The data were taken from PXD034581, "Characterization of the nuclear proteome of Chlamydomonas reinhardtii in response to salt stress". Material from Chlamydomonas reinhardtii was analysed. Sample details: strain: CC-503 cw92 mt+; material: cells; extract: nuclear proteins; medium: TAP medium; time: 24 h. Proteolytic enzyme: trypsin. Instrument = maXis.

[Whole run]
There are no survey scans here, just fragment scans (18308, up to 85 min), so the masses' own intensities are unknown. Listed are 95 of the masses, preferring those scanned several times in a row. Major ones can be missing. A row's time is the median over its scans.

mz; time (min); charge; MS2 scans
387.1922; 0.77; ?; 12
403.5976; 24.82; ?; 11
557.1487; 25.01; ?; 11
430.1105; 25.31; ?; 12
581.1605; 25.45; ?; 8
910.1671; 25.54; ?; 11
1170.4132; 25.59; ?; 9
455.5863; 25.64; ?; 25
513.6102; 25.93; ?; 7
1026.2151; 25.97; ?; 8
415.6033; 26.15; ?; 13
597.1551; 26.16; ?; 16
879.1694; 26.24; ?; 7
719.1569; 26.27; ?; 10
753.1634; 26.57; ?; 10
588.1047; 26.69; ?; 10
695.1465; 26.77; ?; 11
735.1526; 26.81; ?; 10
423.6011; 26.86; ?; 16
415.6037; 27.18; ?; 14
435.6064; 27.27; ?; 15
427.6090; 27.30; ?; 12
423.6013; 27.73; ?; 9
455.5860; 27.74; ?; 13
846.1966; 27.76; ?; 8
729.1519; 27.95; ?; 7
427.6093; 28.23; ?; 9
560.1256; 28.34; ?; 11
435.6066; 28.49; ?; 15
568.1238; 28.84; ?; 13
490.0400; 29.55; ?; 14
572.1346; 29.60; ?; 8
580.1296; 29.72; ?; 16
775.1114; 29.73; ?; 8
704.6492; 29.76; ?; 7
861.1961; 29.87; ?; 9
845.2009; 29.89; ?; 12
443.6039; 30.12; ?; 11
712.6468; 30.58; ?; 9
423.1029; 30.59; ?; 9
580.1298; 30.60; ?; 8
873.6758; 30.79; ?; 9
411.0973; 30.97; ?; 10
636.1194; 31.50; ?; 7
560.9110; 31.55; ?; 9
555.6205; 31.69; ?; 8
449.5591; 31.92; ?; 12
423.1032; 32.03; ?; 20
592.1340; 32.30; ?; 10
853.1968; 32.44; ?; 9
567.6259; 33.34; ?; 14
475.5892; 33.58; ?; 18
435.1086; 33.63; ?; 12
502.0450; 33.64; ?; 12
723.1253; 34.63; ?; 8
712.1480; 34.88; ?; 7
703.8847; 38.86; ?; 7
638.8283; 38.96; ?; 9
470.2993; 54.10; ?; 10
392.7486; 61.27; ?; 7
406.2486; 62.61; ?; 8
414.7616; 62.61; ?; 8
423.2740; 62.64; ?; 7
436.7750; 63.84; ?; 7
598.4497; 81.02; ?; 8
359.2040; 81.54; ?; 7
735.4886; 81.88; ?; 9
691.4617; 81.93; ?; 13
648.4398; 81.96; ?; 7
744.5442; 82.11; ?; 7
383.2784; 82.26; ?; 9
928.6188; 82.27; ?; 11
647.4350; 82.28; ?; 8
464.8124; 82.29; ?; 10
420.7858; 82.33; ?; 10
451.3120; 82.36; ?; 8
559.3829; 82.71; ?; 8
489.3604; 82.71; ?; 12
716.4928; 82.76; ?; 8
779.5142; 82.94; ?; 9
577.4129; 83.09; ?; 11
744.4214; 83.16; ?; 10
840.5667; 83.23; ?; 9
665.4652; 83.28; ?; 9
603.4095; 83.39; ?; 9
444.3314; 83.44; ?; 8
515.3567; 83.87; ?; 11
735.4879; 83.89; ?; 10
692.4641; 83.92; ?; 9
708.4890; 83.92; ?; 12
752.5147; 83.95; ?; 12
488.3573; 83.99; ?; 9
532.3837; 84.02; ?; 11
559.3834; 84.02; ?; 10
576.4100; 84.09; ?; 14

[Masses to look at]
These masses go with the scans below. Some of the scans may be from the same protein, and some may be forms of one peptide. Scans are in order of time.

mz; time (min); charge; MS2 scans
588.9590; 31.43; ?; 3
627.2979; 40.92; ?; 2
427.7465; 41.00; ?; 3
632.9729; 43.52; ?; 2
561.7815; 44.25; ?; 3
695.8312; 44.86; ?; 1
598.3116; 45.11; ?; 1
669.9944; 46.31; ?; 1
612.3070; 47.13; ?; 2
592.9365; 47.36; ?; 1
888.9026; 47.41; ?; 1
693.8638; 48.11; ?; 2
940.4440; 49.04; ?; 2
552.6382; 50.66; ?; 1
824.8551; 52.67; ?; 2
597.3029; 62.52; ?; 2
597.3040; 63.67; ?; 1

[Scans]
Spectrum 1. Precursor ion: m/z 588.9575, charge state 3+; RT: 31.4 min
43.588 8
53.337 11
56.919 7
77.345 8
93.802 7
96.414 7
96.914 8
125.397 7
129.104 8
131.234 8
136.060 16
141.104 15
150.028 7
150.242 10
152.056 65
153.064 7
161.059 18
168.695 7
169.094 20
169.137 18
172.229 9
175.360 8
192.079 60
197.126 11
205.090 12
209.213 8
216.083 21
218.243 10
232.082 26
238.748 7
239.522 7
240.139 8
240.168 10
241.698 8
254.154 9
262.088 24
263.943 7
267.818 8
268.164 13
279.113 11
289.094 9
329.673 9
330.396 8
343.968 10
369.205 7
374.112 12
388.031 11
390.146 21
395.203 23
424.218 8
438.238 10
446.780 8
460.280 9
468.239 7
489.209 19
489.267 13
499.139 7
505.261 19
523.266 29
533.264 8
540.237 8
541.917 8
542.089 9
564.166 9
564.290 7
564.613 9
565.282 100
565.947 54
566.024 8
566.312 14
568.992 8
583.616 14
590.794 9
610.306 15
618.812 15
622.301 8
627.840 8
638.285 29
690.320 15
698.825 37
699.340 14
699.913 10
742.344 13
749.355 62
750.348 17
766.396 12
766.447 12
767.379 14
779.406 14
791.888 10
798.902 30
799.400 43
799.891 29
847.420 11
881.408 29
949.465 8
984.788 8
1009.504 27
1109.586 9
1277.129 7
Top hit: APVTC(+57.02)QVKDKDQYGR (99%)
Source protein: TNase-like domain-containing protein (CHLRE_01g048150v5, A0A2K3E7W0)
Assignments:
  141.104 a2
  169.094 b2
  240.168 a3
  268.164 b3
  390.146 int. TC(+57.02)Q
  395.203 y3
  489.209 int. VTC(+57.02)Q
  505.261 y8++
  523.266 y4
  564.290 b10++
  565.282 y14+++
  610.306 y10-NH3++
  618.812 y10++
  638.285 y5
  690.320 y11-NH3++
  698.825 y11++
  749.355 y12++
  766.396 y6
  767.379 b13++
  798.902 y13++
  799.400 y13++ isotope
  847.420 y14++
  881.408 y7
  1009.504 y8
  1109.586 b10-H2O

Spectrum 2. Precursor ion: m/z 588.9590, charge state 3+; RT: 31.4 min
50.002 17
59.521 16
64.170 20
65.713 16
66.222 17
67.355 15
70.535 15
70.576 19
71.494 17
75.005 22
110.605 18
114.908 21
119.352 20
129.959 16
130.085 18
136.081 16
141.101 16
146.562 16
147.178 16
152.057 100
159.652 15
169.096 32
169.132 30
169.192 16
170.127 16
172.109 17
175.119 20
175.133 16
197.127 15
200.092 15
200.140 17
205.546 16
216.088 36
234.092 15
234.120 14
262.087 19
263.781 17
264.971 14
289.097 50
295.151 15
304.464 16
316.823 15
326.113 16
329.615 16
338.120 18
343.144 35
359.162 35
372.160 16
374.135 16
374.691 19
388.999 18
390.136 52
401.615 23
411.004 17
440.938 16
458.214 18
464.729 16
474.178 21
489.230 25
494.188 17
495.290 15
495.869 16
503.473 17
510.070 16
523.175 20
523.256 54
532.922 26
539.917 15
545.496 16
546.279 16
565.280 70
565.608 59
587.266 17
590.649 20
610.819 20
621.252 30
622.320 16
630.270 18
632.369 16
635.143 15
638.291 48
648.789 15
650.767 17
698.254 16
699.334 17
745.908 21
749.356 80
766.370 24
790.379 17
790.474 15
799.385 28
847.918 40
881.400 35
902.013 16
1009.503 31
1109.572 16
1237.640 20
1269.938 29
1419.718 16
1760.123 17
The same precursor as scan 1 and at about the same time. Recurring here: scan 1's b2, y4, y5, y7, y8, y12++ and y14+++.
Top hit: APVTC(+57.02)QVKDKDQYGR (99%)
Source protein: TNase-like domain-containing protein (CHLRE_01g048150v5, A0A2K3E7W0)
Assignments:
  141.101 a2
  169.096 b2
  175.119 y1
  374.691 y6-H2O++
  523.256 y4
  546.279 y9-NH3++
  565.280 y14+++
  621.252 y5-NH3
  638.291 y5
  749.356 y12++
  766.370 y6
  790.379 y13-NH3++
  881.400 y7
  1009.503 y8
  1109.572 b10-H2O

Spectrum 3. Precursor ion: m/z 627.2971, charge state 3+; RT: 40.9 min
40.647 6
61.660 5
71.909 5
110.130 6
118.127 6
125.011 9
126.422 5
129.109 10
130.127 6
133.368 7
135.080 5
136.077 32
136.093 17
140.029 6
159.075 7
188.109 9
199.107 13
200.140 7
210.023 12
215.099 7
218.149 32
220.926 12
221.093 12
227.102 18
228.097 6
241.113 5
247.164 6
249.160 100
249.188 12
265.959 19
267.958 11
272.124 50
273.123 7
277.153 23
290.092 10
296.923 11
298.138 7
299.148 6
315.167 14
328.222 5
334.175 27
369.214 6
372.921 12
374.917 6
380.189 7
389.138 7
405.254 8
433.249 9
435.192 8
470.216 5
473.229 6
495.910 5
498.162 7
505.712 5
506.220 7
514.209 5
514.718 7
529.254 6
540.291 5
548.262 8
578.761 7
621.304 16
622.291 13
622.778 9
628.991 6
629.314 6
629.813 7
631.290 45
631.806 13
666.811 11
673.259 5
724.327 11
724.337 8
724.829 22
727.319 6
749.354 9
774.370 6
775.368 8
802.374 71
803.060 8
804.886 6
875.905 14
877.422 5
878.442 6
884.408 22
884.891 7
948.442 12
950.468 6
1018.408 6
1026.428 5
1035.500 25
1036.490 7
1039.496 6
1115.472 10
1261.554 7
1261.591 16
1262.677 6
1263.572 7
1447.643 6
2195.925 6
Top hit: LYGVDAPESAQQC(+57.02)KDAK (99%)
Source protein: TNase-like domain-containing protein (CHLRE_01g048150v5, A0A2K3E7W0)
Assignments:
  136.077 imm. Y
  159.075 int. SA
  199.107 int. PE-CO
  200.140 y2-H2O
  218.149 y2
  221.093 int. YG
  227.102 int. PE
  249.160 a2
  272.124 int. GVD
  277.153 b2
  298.138 int. APE
  315.167 y3-H2O
  334.175 b3
  433.249 b4
  548.262 b5
  621.304 y5
  622.291 y11-H2O++
  622.778 y11-NH3++
  631.290 y11++
  666.811 y12++
  724.327 y13++
  749.354 y6
  774.370 b14++
  802.374 y15++
  877.422 y7
  948.442 y8
  1035.500 y9
  1261.591 y11
  1447.643 y13

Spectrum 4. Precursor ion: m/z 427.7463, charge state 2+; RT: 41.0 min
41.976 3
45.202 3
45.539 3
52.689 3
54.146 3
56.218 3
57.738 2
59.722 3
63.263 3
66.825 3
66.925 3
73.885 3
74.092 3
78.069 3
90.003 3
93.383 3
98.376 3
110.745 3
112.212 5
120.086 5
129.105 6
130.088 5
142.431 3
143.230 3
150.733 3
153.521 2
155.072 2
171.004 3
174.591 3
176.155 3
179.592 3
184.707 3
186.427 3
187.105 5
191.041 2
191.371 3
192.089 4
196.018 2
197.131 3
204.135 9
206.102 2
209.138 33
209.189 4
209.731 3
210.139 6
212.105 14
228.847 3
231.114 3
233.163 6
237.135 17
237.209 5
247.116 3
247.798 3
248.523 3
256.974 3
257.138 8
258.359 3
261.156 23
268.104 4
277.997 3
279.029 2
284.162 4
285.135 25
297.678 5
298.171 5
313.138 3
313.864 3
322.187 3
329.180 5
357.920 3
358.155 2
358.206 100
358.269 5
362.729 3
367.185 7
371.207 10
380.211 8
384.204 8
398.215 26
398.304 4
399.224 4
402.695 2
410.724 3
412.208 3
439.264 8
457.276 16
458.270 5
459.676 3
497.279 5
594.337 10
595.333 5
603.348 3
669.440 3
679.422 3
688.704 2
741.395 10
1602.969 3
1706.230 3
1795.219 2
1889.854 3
Top hit: IFHVPGGK (98%)
Source protein: TNase-like domain-containing protein (CHLRE_01g048150v5, A0A2K3E7W0)
Assignments:
  130.088 y1-NH3
  187.105 y2-NH3
  204.135 y2
  233.163 a2
  261.156 b2
  297.678 b5++
  358.206 y4
  371.207 y7++
  380.211 b3-H2O
  384.204 int. FHV
  398.215 b3
  457.276 y5
  497.279 b4
  594.337 b5
  741.395 y7

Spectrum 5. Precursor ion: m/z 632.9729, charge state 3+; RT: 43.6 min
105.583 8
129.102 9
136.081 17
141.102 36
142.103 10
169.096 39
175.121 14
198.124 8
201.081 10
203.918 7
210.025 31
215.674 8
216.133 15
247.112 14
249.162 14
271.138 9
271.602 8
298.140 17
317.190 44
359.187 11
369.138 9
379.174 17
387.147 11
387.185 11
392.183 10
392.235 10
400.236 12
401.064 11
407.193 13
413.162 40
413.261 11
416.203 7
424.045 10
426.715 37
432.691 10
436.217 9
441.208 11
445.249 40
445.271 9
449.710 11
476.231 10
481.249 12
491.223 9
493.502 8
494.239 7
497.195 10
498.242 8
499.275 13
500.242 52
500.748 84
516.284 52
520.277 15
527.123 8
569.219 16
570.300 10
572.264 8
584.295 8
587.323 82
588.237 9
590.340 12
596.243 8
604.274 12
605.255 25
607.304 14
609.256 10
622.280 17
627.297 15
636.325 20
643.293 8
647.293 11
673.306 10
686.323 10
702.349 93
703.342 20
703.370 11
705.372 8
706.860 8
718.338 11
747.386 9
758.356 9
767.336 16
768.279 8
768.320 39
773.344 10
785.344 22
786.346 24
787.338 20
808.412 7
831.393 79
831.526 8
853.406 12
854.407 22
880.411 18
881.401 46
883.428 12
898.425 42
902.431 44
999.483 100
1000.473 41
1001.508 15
Top hit: QYSKDYIPAEDAAQAAR (99%)
Source protein: TNase-like domain-containing protein (CHLRE_01g048150v5, A0A2K3E7W0)
Assignments:
  141.102 int. PA-CO
  169.096 int. PA
  175.121 y1
  198.124 int. SK-H2O
  216.133 int. SK
  271.138 int. AAQ
  298.140 int. PAE
  317.190 y3
  387.147 int. AEDA
  407.193 y8-H2O++
  413.162 int. PAED
  416.203 y8++
  441.208 b7-NH3++
  445.249 y4
  449.710 b7++
  498.242 b8++
  500.242 y10++
  516.284 y5
  520.277 int. KDYI
  570.300 y6-NH3
  587.323 y6
  604.274 b5-H2O
  605.255 b5-NH3
  622.280 b5
  627.297 precursor-NH3+++
  647.293 b11-NH3++
  702.349 y7
  767.336 b6-H2O
  768.320 b6-NH3
  785.344 b6
  831.393 y8
  880.411 b7-H2O
  881.401 b7-NH3
  898.425 b7
  902.431 y9
  999.483 y10

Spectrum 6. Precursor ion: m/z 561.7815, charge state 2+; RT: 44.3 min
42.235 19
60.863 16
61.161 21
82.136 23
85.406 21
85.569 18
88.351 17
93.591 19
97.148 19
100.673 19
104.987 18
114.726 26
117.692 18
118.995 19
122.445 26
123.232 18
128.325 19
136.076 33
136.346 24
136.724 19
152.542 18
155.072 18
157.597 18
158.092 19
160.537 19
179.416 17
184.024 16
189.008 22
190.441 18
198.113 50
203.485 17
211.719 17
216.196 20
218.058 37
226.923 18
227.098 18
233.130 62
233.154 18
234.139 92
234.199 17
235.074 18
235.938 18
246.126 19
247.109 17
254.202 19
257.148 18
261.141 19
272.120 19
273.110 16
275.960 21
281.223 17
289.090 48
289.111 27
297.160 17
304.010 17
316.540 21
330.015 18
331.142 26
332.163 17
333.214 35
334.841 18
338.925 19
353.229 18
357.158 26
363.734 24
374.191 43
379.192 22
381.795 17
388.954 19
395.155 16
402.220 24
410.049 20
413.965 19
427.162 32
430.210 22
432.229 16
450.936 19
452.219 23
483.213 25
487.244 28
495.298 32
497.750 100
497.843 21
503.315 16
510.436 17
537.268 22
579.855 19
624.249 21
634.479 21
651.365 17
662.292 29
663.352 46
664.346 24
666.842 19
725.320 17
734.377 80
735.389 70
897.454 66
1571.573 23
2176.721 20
Top hit: GAPYAC(+57.02)GLVSK (99%)
Source protein: TNase-like domain-containing protein (CHLRE_01g048150v5, A0A2K3E7W0)
Assignments:
  136.076 imm. Y
  333.214 y3
  497.750 y9++
  503.315 y5
  663.352 y6
  734.377 y7
  897.454 y8

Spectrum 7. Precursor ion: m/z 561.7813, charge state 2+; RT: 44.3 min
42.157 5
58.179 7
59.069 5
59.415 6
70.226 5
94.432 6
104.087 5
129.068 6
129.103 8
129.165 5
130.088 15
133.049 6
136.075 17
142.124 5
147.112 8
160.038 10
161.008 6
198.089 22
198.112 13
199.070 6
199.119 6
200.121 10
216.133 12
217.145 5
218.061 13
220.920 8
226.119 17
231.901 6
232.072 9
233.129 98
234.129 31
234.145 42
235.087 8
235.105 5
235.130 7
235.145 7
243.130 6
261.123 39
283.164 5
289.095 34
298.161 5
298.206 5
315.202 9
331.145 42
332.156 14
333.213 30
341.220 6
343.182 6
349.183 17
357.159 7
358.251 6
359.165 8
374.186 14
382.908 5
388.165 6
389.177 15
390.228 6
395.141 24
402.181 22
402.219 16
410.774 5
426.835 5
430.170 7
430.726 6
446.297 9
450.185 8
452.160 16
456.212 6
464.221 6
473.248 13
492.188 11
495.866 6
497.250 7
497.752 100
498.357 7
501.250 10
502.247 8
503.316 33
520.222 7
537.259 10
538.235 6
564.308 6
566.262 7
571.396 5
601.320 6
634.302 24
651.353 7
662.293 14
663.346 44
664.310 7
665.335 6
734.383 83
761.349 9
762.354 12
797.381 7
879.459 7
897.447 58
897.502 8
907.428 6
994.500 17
Same precursor as scan 6 and at about the same time. Shared peaks include scan 6's y3, y5, y6, y7, y8 and y9++.
Top hit: GAPYAC(+57.02)GLVSK (99%)
Source protein: TNase-like domain-containing protein (CHLRE_01g048150v5, A0A2K3E7W0)
Assignments:
  129.068 b2
  129.103 y1-H2O
  130.088 y1-NH3
  136.075 imm. Y
  147.112 y1
  216.133 y2-H2O
  226.119 b3
  234.145 y2
  289.095 int. AC(+57.02)G
  315.202 y3-H2O
  331.145 int. C(+57.02)GL
  333.213 y3
  389.177 b4
  402.181 int. AC(+57.02)GL
  446.297 y4
  452.160 int. YAC(+57.02)G
  492.188 int. PYAC(+57.02)
  497.752 y9++
  503.316 y5
  662.293 int. PYAC(+57.02)GL
  663.346 y6
  734.383 y7
  897.447 y8
  994.500 y9

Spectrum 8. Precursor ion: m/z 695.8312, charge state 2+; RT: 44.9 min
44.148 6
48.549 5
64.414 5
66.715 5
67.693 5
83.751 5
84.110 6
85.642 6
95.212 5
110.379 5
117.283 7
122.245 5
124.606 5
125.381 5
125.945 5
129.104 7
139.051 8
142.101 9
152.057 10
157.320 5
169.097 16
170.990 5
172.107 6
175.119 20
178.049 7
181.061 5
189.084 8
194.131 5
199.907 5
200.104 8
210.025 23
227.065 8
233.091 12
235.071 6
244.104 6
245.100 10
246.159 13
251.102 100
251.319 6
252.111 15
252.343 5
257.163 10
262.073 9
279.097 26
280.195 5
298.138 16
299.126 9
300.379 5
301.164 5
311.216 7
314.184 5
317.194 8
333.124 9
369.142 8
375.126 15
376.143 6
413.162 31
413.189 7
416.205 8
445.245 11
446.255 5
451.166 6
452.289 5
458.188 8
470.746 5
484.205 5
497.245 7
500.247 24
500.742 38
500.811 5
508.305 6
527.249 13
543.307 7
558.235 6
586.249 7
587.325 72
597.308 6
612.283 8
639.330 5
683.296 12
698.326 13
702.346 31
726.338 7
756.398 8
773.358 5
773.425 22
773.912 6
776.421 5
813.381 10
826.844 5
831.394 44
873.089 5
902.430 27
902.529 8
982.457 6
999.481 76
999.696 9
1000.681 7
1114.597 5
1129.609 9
Relative to scan 5, this peptide measures about 506.25 Da lighter. Recurring here: that scan's y4, y6, y7, y8, y8++, y9, y10 and y10++. Moved by the same mass: scan 5's b6 to 279.097 (b2 here).
Top hit: DYIPAEDAAQAAR (99%)
Source protein: TNase-like domain-containing protein (CHLRE_01g048150v5, A0A2K3E7W0)
Assignments:
  169.097 int. PA
  172.107 int. AQ-CO
  175.119 y1
  200.104 int. AQ
  246.159 y2
  251.102 a2
  279.097 b2
  298.138 int. PAE
  317.194 y3
  416.205 y8++
  445.245 y4
  484.205 int. PAEDA
  500.247 y10++
  587.325 y6
  702.346 y7
  813.381 y8-H2O
  831.394 y8
  902.430 y9
  982.457 y10-NH3
  999.481 y10

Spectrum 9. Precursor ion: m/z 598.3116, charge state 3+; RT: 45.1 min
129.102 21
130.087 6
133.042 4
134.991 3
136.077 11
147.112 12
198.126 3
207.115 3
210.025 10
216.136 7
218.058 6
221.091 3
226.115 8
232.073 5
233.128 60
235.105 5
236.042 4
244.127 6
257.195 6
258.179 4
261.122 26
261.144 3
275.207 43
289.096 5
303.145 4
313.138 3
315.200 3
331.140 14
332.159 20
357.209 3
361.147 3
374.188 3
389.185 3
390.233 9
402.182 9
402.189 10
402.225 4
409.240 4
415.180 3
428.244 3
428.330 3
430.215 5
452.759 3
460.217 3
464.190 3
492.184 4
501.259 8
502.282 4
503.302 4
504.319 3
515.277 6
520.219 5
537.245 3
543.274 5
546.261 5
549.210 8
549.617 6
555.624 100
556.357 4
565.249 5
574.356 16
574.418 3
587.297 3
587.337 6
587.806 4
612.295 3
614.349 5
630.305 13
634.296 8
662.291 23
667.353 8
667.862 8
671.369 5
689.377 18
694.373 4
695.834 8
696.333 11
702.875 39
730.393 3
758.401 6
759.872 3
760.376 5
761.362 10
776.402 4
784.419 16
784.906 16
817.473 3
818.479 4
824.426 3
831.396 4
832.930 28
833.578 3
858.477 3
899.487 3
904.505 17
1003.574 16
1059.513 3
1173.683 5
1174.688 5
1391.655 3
Relative to scan 6, this peptide measures about 670.36 Da heavier. Shifted by that mass, divided by the ion's charge: scan 6's y3 to 1003.574 (y9 here), y5 to 1173.683 (y11 here), y9++ to 832.930 (y15++ here).
Top hit: GAPYAC(+57.02)GLVSKDALDKK (99%)
Source protein: TNase-like domain-containing protein (CHLRE_01g048150v5, A0A2K3E7W0)
Assignments:
  129.102 y1-H2O
  130.087 y1-NH3
  133.042 imm. C(cam)
  136.077 imm. Y
  147.112 y1
  198.126 a3
  226.115 b3
  257.195 y2-H2O
  258.179 y2-NH3
  275.207 y2
  289.096 int. AC(+57.02)G
  315.200 int. VSK
  331.140 int. C(+57.02)GL
  332.159 int. APY
  357.209 int. LDK
  389.185 b4
  390.233 y3
  402.182 int. AC(+57.02)GL
  409.240 y7++
  415.180 int. DALD
  452.759 y8++
  460.217 b5
  549.210 int. PYAC(+57.02)G
  555.624 y15+++
  574.356 y5
  587.337 y11++
  662.291 int. PYAC(+57.02)GL
  667.353 y12++
  671.369 y6-H2O
  689.377 y6
  694.373 y13-NH3++
  702.875 y13++
  759.872 b15++
  784.419 y14++
  817.473 y7
  824.426 y15-NH3++
  832.930 y15++
  904.505 y8
  1003.574 y9
  1173.683 y11
  1174.688 y11 isotope

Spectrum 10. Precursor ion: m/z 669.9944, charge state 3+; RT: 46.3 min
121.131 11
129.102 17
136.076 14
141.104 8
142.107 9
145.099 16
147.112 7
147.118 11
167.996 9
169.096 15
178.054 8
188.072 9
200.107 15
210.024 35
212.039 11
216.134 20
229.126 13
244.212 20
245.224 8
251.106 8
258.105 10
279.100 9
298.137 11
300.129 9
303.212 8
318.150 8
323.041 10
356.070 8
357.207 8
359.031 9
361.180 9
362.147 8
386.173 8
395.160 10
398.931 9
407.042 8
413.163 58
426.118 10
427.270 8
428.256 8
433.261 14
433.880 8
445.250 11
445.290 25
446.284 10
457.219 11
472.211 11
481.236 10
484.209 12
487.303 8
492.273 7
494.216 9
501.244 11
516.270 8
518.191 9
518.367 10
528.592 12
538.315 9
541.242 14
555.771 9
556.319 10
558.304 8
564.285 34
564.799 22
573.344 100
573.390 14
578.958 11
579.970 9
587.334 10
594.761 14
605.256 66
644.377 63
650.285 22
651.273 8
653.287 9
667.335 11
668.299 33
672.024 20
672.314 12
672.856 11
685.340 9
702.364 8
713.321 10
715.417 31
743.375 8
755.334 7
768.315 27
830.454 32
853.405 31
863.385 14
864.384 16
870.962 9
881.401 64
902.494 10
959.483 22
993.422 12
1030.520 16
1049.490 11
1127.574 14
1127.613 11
Top hit: (-17.03)-QYSKDYIPAEDAAQAARK (99%)
Source protein: TNase-like domain-containing protein (CHLRE_01g048150v5, A0A2K3E7W0)
Assignments:
  129.102 y1-H2O
  136.076 imm. Y
  147.112 y1
  169.096 int. PA
  216.134 int. SK
  258.105 int. DAA
  298.137 int. PAE
  303.212 y2
  413.163 int. PAED
  428.256 y4-NH3
  445.290 y4
  472.211 b4-H2O
  555.771 y11-NH3++
  556.319 y5-NH3
  564.285 y11++
  573.344 y5
  605.256 b5
  644.377 y6
  702.364 y13++
  715.417 y7
  768.315 b6
  830.454 y8
  853.405 a7
  863.385 b7-H2O
  864.384 b7-NH3
  881.401 b7
  959.483 y9
  1030.520 y10
  1049.490 b9
  1127.574 y11

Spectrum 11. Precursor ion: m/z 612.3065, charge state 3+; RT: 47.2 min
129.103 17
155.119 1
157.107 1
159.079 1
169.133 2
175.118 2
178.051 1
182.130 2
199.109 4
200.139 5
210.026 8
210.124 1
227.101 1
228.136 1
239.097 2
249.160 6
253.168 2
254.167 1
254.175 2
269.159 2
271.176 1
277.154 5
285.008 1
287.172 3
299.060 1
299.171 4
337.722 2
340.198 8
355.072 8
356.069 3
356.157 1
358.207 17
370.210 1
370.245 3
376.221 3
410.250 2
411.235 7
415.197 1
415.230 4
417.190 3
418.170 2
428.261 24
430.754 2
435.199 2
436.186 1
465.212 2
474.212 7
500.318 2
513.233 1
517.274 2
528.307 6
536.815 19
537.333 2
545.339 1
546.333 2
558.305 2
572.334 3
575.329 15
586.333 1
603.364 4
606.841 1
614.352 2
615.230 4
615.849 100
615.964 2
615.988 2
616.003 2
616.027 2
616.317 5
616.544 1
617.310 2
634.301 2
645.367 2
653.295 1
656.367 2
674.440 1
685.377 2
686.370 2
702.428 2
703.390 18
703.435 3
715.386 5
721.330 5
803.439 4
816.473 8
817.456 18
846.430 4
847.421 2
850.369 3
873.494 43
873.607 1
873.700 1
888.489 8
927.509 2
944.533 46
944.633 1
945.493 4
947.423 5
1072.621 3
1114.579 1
Top hit: IRLYGVDAPESAQQC(+57.02)K (90%)
Source protein: TNase-like domain-containing protein (CHLRE_01g048150v5, A0A2K3E7W0)
Assignments:
  129.103 y1-H2O
  253.168 b2-NH3
  417.190 y3-H2O
  418.170 y3-NH3
  435.199 y3
  465.212 y8-H2O++
  474.212 y8++
  546.333 b4
  586.333 b5-NH3
  603.364 b5
  634.301 y5
  702.428 b6
  721.330 y6
  817.456 b7
  850.369 y7
  888.489 b8
  947.423 y8
  1114.579 b10

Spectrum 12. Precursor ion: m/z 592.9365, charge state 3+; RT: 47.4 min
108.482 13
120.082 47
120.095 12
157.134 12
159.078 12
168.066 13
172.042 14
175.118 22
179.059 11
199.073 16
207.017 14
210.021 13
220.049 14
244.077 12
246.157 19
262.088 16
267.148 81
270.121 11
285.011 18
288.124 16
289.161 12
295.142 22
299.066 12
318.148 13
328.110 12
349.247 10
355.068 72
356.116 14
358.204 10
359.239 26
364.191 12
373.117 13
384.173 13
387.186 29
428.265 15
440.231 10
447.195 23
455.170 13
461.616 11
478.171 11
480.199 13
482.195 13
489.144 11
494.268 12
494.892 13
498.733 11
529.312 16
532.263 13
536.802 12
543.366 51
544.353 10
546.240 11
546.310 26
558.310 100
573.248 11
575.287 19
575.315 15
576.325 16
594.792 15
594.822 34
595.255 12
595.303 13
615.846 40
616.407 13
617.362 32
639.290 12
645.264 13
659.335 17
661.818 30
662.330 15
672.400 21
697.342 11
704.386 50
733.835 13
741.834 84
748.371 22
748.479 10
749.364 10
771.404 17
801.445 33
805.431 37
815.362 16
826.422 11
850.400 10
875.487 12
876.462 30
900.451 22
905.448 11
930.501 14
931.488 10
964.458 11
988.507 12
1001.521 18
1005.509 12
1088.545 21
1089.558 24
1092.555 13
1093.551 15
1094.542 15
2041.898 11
Top hit: FFC(+57.02)TESEATSAGWRK (99%)
Source protein: TNase-like domain-containing protein (CHLRE_01g048150v5, A0A2K3E7W0)
Assignments:
  120.082 imm. F
  267.148 a2
  295.142 b2
  455.170 b3
  494.892 y13+++
  546.310 y4
  617.362 y5
  661.818 y12++
  704.386 y6
  741.834 y13++
  805.431 y7
  815.362 y14++
  876.462 y8
  1005.509 y9
  1092.555 y10
  1093.551 y10 isotope

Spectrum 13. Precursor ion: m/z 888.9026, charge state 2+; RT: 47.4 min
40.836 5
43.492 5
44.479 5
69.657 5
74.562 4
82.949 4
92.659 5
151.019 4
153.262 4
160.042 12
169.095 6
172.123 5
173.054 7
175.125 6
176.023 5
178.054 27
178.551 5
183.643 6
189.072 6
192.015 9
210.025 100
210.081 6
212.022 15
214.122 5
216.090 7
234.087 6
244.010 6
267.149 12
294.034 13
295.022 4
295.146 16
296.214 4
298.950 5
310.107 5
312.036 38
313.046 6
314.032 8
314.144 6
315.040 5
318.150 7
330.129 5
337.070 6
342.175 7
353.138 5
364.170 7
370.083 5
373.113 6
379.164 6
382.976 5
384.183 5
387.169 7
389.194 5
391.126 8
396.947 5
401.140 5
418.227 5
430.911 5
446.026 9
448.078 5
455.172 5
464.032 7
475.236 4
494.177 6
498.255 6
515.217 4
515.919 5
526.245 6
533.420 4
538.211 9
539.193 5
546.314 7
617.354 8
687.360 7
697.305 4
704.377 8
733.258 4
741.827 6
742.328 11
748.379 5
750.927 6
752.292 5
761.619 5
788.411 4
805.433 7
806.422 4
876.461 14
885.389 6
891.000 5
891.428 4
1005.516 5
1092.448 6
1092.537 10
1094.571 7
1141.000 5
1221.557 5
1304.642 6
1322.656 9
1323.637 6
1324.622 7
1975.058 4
Same neutral mass as scan 12, in a different charge state and at about the same time. Shared peaks include that scan's y4, y5, y6, y7, y8, y9, y10 and y13++.
Top hit: FFC(+57.02)TESEATSAGWRK (99%)
Source protein: TNase-like domain-containing protein (CHLRE_01g048150v5, A0A2K3E7W0)
Assignments:
  267.149 a2
  295.146 b2
  455.172 b3
  538.211 b4-H2O
  546.314 y4
  617.354 y5
  687.360 y6-NH3
  704.377 y6
  741.827 y13++
  788.411 y7-NH3
  805.433 y7
  876.461 y8
  1005.516 y9
  1092.537 y10
  1304.642 y12-H2O
  1322.656 y12

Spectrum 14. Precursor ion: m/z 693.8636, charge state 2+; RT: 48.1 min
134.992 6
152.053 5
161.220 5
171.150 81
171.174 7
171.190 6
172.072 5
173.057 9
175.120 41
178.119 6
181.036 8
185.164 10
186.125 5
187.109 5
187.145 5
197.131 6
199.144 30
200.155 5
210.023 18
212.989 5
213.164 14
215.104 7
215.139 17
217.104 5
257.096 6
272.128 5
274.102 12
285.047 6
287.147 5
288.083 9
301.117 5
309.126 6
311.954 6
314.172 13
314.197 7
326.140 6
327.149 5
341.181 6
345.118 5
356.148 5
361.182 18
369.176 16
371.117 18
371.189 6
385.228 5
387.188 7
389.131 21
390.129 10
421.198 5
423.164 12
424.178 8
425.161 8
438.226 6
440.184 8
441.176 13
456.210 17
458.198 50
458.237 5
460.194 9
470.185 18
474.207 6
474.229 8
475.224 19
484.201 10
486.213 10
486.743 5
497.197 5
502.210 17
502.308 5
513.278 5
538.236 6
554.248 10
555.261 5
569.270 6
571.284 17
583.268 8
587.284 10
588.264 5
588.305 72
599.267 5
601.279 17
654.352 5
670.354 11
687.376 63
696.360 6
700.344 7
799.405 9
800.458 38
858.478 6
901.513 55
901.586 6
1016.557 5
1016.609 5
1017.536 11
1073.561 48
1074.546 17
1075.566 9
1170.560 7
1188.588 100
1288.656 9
Top hit: VVDGDTLVINGER (99%)
Source protein: TNase-like domain-containing protein (CHLRE_01g048150v5, A0A2K3E7W0)
Assignments:
  171.150 a2
  172.072 int. NG
  173.057 int. DG
  175.120 y1
  187.145 int. TL-CO
  199.144 b2
  215.139 int. TL
  274.102 int. GDT
  288.083 int. DGD
  314.172 b3
  361.182 y3
  371.189 b4
  387.188 int. GDTL
  389.131 int. DGDT
  458.198 y4-NH3
  475.224 y4
  486.213 b5
  571.284 y5-NH3
  588.305 y5
  670.354 y6-NH3
  687.376 y6
  700.344 b7
  799.405 b8
  800.458 y7
  901.513 y8
  1073.561 y10
  1170.560 y11-H2O
  1188.588 y11

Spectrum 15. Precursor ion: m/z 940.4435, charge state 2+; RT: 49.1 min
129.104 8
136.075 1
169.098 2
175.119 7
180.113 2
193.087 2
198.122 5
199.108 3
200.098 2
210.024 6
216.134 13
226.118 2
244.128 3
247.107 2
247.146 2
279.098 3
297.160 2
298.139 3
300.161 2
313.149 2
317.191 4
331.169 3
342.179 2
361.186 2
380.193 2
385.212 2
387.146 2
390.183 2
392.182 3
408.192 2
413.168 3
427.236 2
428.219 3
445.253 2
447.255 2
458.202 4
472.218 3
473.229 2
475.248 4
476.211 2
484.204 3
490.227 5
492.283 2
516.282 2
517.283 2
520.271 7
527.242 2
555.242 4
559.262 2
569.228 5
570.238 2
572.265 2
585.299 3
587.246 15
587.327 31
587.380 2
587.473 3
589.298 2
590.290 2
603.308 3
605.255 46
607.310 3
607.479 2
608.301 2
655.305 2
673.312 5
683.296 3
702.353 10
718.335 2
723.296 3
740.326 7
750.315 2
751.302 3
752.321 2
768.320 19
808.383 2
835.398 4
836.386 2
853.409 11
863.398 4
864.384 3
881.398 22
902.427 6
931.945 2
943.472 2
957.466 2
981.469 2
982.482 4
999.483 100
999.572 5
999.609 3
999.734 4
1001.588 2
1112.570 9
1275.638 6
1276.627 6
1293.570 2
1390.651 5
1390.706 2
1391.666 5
Compared with scan 5, this peptide measures about 17.02 Da lighter. Recurring here: scan 5's y1, y3, y4, y5, y6, y7, y9 and y10. Moved by the same mass: scan 5's b5 to 605.255, b6 to 768.320, b7 to 881.398.
Top hit: (-17.03)-QYSKDYIPAEDAAQAAR (99%)
Source protein: TNase-like domain-containing protein (CHLRE_01g048150v5, A0A2K3E7W0)
Assignments:
  136.075 imm. Y
  169.098 int. PA
  175.119 y1
  198.122 int. SK-H2O
  216.134 int. SK
  244.128 int. KD
  247.107 a2
  279.098 int. DY
  298.139 int. PAE
  300.161 y3-NH3
  317.191 y3
  342.179 int. AAQA
  392.182 int. DYI
  413.168 int. PAED
  428.219 y4-NH3
  445.253 y4
  472.218 b4-H2O
  484.204 int. PAEDA
  490.227 b4
  516.282 y5
  555.242 int. PAEDAA
  587.246 b5-H2O
  587.327 y6
  605.255 b5
  702.353 y7
  718.335 b13++
  740.326 a6
  750.315 b6-H2O
  751.302 b6-NH3
  768.320 b6
  853.409 a7
  863.398 b7-H2O
  864.384 b7-NH3
  881.398 b7
  902.427 y9
  931.945 precursor-NH3++
  981.469 y10-H2O
  999.483 y10
  1112.570 y11
  1275.638 y12
  1293.570 b11
  1390.651 y13
  1391.666 y13 isotope

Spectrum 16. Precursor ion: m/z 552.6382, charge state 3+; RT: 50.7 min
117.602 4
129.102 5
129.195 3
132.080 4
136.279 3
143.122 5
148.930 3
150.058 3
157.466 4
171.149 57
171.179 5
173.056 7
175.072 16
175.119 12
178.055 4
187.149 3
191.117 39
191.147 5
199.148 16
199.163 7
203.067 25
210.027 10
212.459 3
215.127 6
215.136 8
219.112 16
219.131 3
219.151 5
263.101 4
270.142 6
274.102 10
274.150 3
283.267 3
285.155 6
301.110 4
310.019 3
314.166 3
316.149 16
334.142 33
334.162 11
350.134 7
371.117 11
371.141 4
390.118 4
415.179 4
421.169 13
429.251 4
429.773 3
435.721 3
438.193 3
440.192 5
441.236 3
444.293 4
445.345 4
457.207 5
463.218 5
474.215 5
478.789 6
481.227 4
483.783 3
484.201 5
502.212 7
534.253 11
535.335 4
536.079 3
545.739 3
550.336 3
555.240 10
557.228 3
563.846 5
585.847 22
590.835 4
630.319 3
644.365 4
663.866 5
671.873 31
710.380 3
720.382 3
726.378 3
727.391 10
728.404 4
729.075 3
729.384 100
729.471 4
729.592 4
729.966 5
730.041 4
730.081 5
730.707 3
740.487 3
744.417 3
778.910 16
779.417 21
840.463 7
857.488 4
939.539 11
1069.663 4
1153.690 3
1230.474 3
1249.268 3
Relative to scan 14, this peptide measures about 269.18 Da heavier. Shared peaks include that scan's b2, b3 and y1. Moved by the same mass: that scan's y4 to 744.417 (y6 here), y5 to 857.488 (y7 here).
Top hit: VVDGDTLVINGERIR (99%)
Source protein: TNase-like domain-containing protein (CHLRE_01g048150v5, A0A2K3E7W0)
Assignments:
  171.149 a2
  175.119 y1
  199.148 b2
  274.102 int. GDT
  285.155 int. ING
  314.166 b3
  429.251 y7++
  478.789 y8++
  535.335 y9++
  585.847 y10++
  671.873 y12++
  720.382 y13-H2O++
  727.391 y6-NH3
  729.384 y13++
  744.417 y6
  778.910 y14++
  779.417 y14++ isotope
  840.463 y7-NH3
  857.488 y7
  939.539 y8-NH3
  1069.663 y9
  1153.690 y10-NH3

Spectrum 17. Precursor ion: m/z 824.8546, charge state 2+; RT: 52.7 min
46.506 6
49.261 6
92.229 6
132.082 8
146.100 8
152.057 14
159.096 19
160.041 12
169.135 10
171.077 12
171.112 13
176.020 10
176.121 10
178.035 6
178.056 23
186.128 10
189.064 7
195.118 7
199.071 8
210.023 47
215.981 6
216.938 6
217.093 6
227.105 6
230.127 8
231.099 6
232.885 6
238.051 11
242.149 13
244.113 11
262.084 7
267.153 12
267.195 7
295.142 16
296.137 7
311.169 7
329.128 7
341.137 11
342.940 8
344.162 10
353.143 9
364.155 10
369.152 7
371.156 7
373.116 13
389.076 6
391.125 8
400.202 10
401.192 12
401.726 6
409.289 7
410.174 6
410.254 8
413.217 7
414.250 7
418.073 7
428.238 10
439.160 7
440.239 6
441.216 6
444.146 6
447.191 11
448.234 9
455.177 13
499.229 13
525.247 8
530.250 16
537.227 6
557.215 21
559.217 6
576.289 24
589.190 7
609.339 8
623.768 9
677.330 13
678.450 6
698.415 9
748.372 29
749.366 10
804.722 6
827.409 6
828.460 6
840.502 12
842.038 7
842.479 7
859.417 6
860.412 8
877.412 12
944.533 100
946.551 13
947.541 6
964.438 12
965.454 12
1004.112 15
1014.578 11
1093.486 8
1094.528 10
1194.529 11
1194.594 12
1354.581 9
Compared with scan 12, the neutral mass is about 128.09 Da lighter. Shared peaks include that scan's b2 and b3. Shifted by that mass: scan 12's y6 to 576.289 (y5 here), y7 to 677.330 (y6 here), y8 to 748.372 (y7 here), y9 to 877.412 (y8 here).
Top hit: FFC(+57.02)TESEATSAGWR (99%)
Source protein: TNase-like domain-containing protein (CHLRE_01g048150v5, A0A2K3E7W0)
Assignments:
  267.153 a2
  295.142 b2
  401.192 y3-NH3
  455.177 b3
  576.289 y5
  677.330 y6
  748.372 y7
  859.417 y8-H2O
  877.412 y8
  964.438 y9
  1093.486 y10
  1194.529 y11
  1354.581 y12

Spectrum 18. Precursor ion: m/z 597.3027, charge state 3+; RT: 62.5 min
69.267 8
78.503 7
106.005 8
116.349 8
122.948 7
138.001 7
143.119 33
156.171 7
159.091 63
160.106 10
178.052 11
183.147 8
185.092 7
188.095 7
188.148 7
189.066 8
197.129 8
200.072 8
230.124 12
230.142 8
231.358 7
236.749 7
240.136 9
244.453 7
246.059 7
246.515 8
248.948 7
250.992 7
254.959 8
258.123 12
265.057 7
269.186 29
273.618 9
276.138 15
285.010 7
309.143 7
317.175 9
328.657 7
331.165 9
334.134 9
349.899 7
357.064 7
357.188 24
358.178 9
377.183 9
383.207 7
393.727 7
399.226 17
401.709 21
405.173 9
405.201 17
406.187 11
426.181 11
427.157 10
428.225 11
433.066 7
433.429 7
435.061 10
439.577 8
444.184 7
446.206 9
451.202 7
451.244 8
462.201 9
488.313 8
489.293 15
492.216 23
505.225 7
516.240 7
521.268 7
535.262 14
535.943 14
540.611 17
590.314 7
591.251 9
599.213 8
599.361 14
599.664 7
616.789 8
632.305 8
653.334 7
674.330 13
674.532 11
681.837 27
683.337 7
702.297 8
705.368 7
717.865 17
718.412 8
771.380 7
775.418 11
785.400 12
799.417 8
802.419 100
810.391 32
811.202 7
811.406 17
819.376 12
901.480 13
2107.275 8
Top hit: GIWAGEFQVPSEWRK (99%)
Source protein: TNase-like domain-containing protein (CHLRE_01g048150v5, A0A2K3E7W0)
Assignments:
  143.119 a2
  159.091 imm. W
  334.134 int. GEF
  357.188 b3
  401.709 y6++
  405.173 int. EFQ
  428.225 b4
  444.184 int. WAGE
  451.244 y7++
  489.293 y3
  653.334 y10++
  681.837 y11++
  705.368 y5
  802.419 y6
  810.391 y13++
  901.480 y7

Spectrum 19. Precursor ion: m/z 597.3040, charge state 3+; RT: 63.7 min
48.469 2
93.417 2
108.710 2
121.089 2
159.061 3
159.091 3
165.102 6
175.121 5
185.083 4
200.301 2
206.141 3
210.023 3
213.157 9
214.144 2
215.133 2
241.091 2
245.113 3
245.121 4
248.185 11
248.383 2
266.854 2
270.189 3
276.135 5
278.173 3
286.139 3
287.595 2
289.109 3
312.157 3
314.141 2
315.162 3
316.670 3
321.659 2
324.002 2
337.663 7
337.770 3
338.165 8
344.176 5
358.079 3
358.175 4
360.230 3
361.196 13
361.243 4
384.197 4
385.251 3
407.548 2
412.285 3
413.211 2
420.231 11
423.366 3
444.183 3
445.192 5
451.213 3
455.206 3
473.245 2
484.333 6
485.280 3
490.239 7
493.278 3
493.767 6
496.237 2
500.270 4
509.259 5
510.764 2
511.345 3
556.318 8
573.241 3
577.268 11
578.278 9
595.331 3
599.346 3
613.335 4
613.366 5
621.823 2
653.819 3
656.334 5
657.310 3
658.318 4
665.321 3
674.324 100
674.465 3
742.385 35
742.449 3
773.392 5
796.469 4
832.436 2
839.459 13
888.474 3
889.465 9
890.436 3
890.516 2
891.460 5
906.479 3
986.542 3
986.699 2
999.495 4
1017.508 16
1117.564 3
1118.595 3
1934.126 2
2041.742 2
Top hit: KGIWAGEFQVPSEWR (99%)
Source protein: TNase-like domain-containing protein (CHLRE_01g048150v5, A0A2K3E7W0)
Assignments:
  159.091 imm. W
  175.121 y1
  337.663 y5++
  344.176 y2-NH3
  361.196 y2
  444.183 int. WAGE
  485.280 b4
  490.239 y3
  509.259 b9++
  556.318 b5
  577.268 y4
  595.331 b6-H2O
  613.335 b6
  657.310 y5-NH3
  674.324 y5
  742.385 b7
  773.392 y6
  889.465 b8
  999.495 b9-H2O
  1017.508 b9

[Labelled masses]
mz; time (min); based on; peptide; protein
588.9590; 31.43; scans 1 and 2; APVTC(+57.02)QVKDKDQYGR; TNase-like domain-containing protein (A0A2K3E7W0)
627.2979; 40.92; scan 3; LYGVDAPESAQQC(+57.02)KDAK; TNase-like domain-containing protein (A0A2K3E7W0)
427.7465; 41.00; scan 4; IFHVPGGK; TNase-like domain-containing protein (A0A2K3E7W0)
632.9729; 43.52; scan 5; QYSKDYIPAEDAAQAAR; TNase-like domain-containing protein (A0A2K3E7W0)
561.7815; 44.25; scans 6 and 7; GAPYAC(+57.02)GLVSK; TNase-like domain-containing protein (A0A2K3E7W0)
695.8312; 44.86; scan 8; DYIPAEDAAQAAR; TNase-like domain-containing protein (A0A2K3E7W0)
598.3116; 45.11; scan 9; GAPYAC(+57.02)GLVSKDALDKK; TNase-like domain-containing protein (A0A2K3E7W0)
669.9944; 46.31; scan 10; (-17.03)-QYSKDYIPAEDAAQAARK; TNase-like domain-containing protein (A0A2K3E7W0)
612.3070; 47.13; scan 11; IRLYGVDAPESAQQC(+57.02)K; TNase-like domain-containing protein (A0A2K3E7W0)
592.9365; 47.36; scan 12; FFC(+57.02)TESEATSAGWRK; TNase-like domain-containing protein (A0A2K3E7W0)
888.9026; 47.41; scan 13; FFC(+57.02)TESEATSAGWRK; TNase-like domain-containing protein (A0A2K3E7W0)
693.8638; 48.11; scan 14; VVDGDTLVINGER; TNase-like domain-containing protein (A0A2K3E7W0)
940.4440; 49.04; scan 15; (-17.03)-QYSKDYIPAEDAAQAAR; TNase-like domain-containing protein (A0A2K3E7W0)
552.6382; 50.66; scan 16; VVDGDTLVINGERIR; TNase-like domain-containing protein (A0A2K3E7W0)
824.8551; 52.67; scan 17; FFC(+57.02)TESEATSAGWR; TNase-like domain-containing protein (A0A2K3E7W0)
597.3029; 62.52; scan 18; GIWAGEFQVPSEWRK; TNase-like domain-containing protein (A0A2K3E7W0)
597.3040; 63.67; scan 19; KGIWAGEFQVPSEWR; TNase-like domain-containing protein (A0A2K3E7W0)

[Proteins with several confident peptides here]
- Scans 1, 2, 3, 4, 5, 6, 7, 8, 9, 10, 11, 12, 13, 14, 15, 16, 17, 18 and 19: 15 peptides of TNase-like domain-containing protein (CHLRE_01g048150v5, A0A2K3E7W0). These scans cover residues 75-123, 127-141, 168-200, 251-258 and 273-287 of its 290 residues.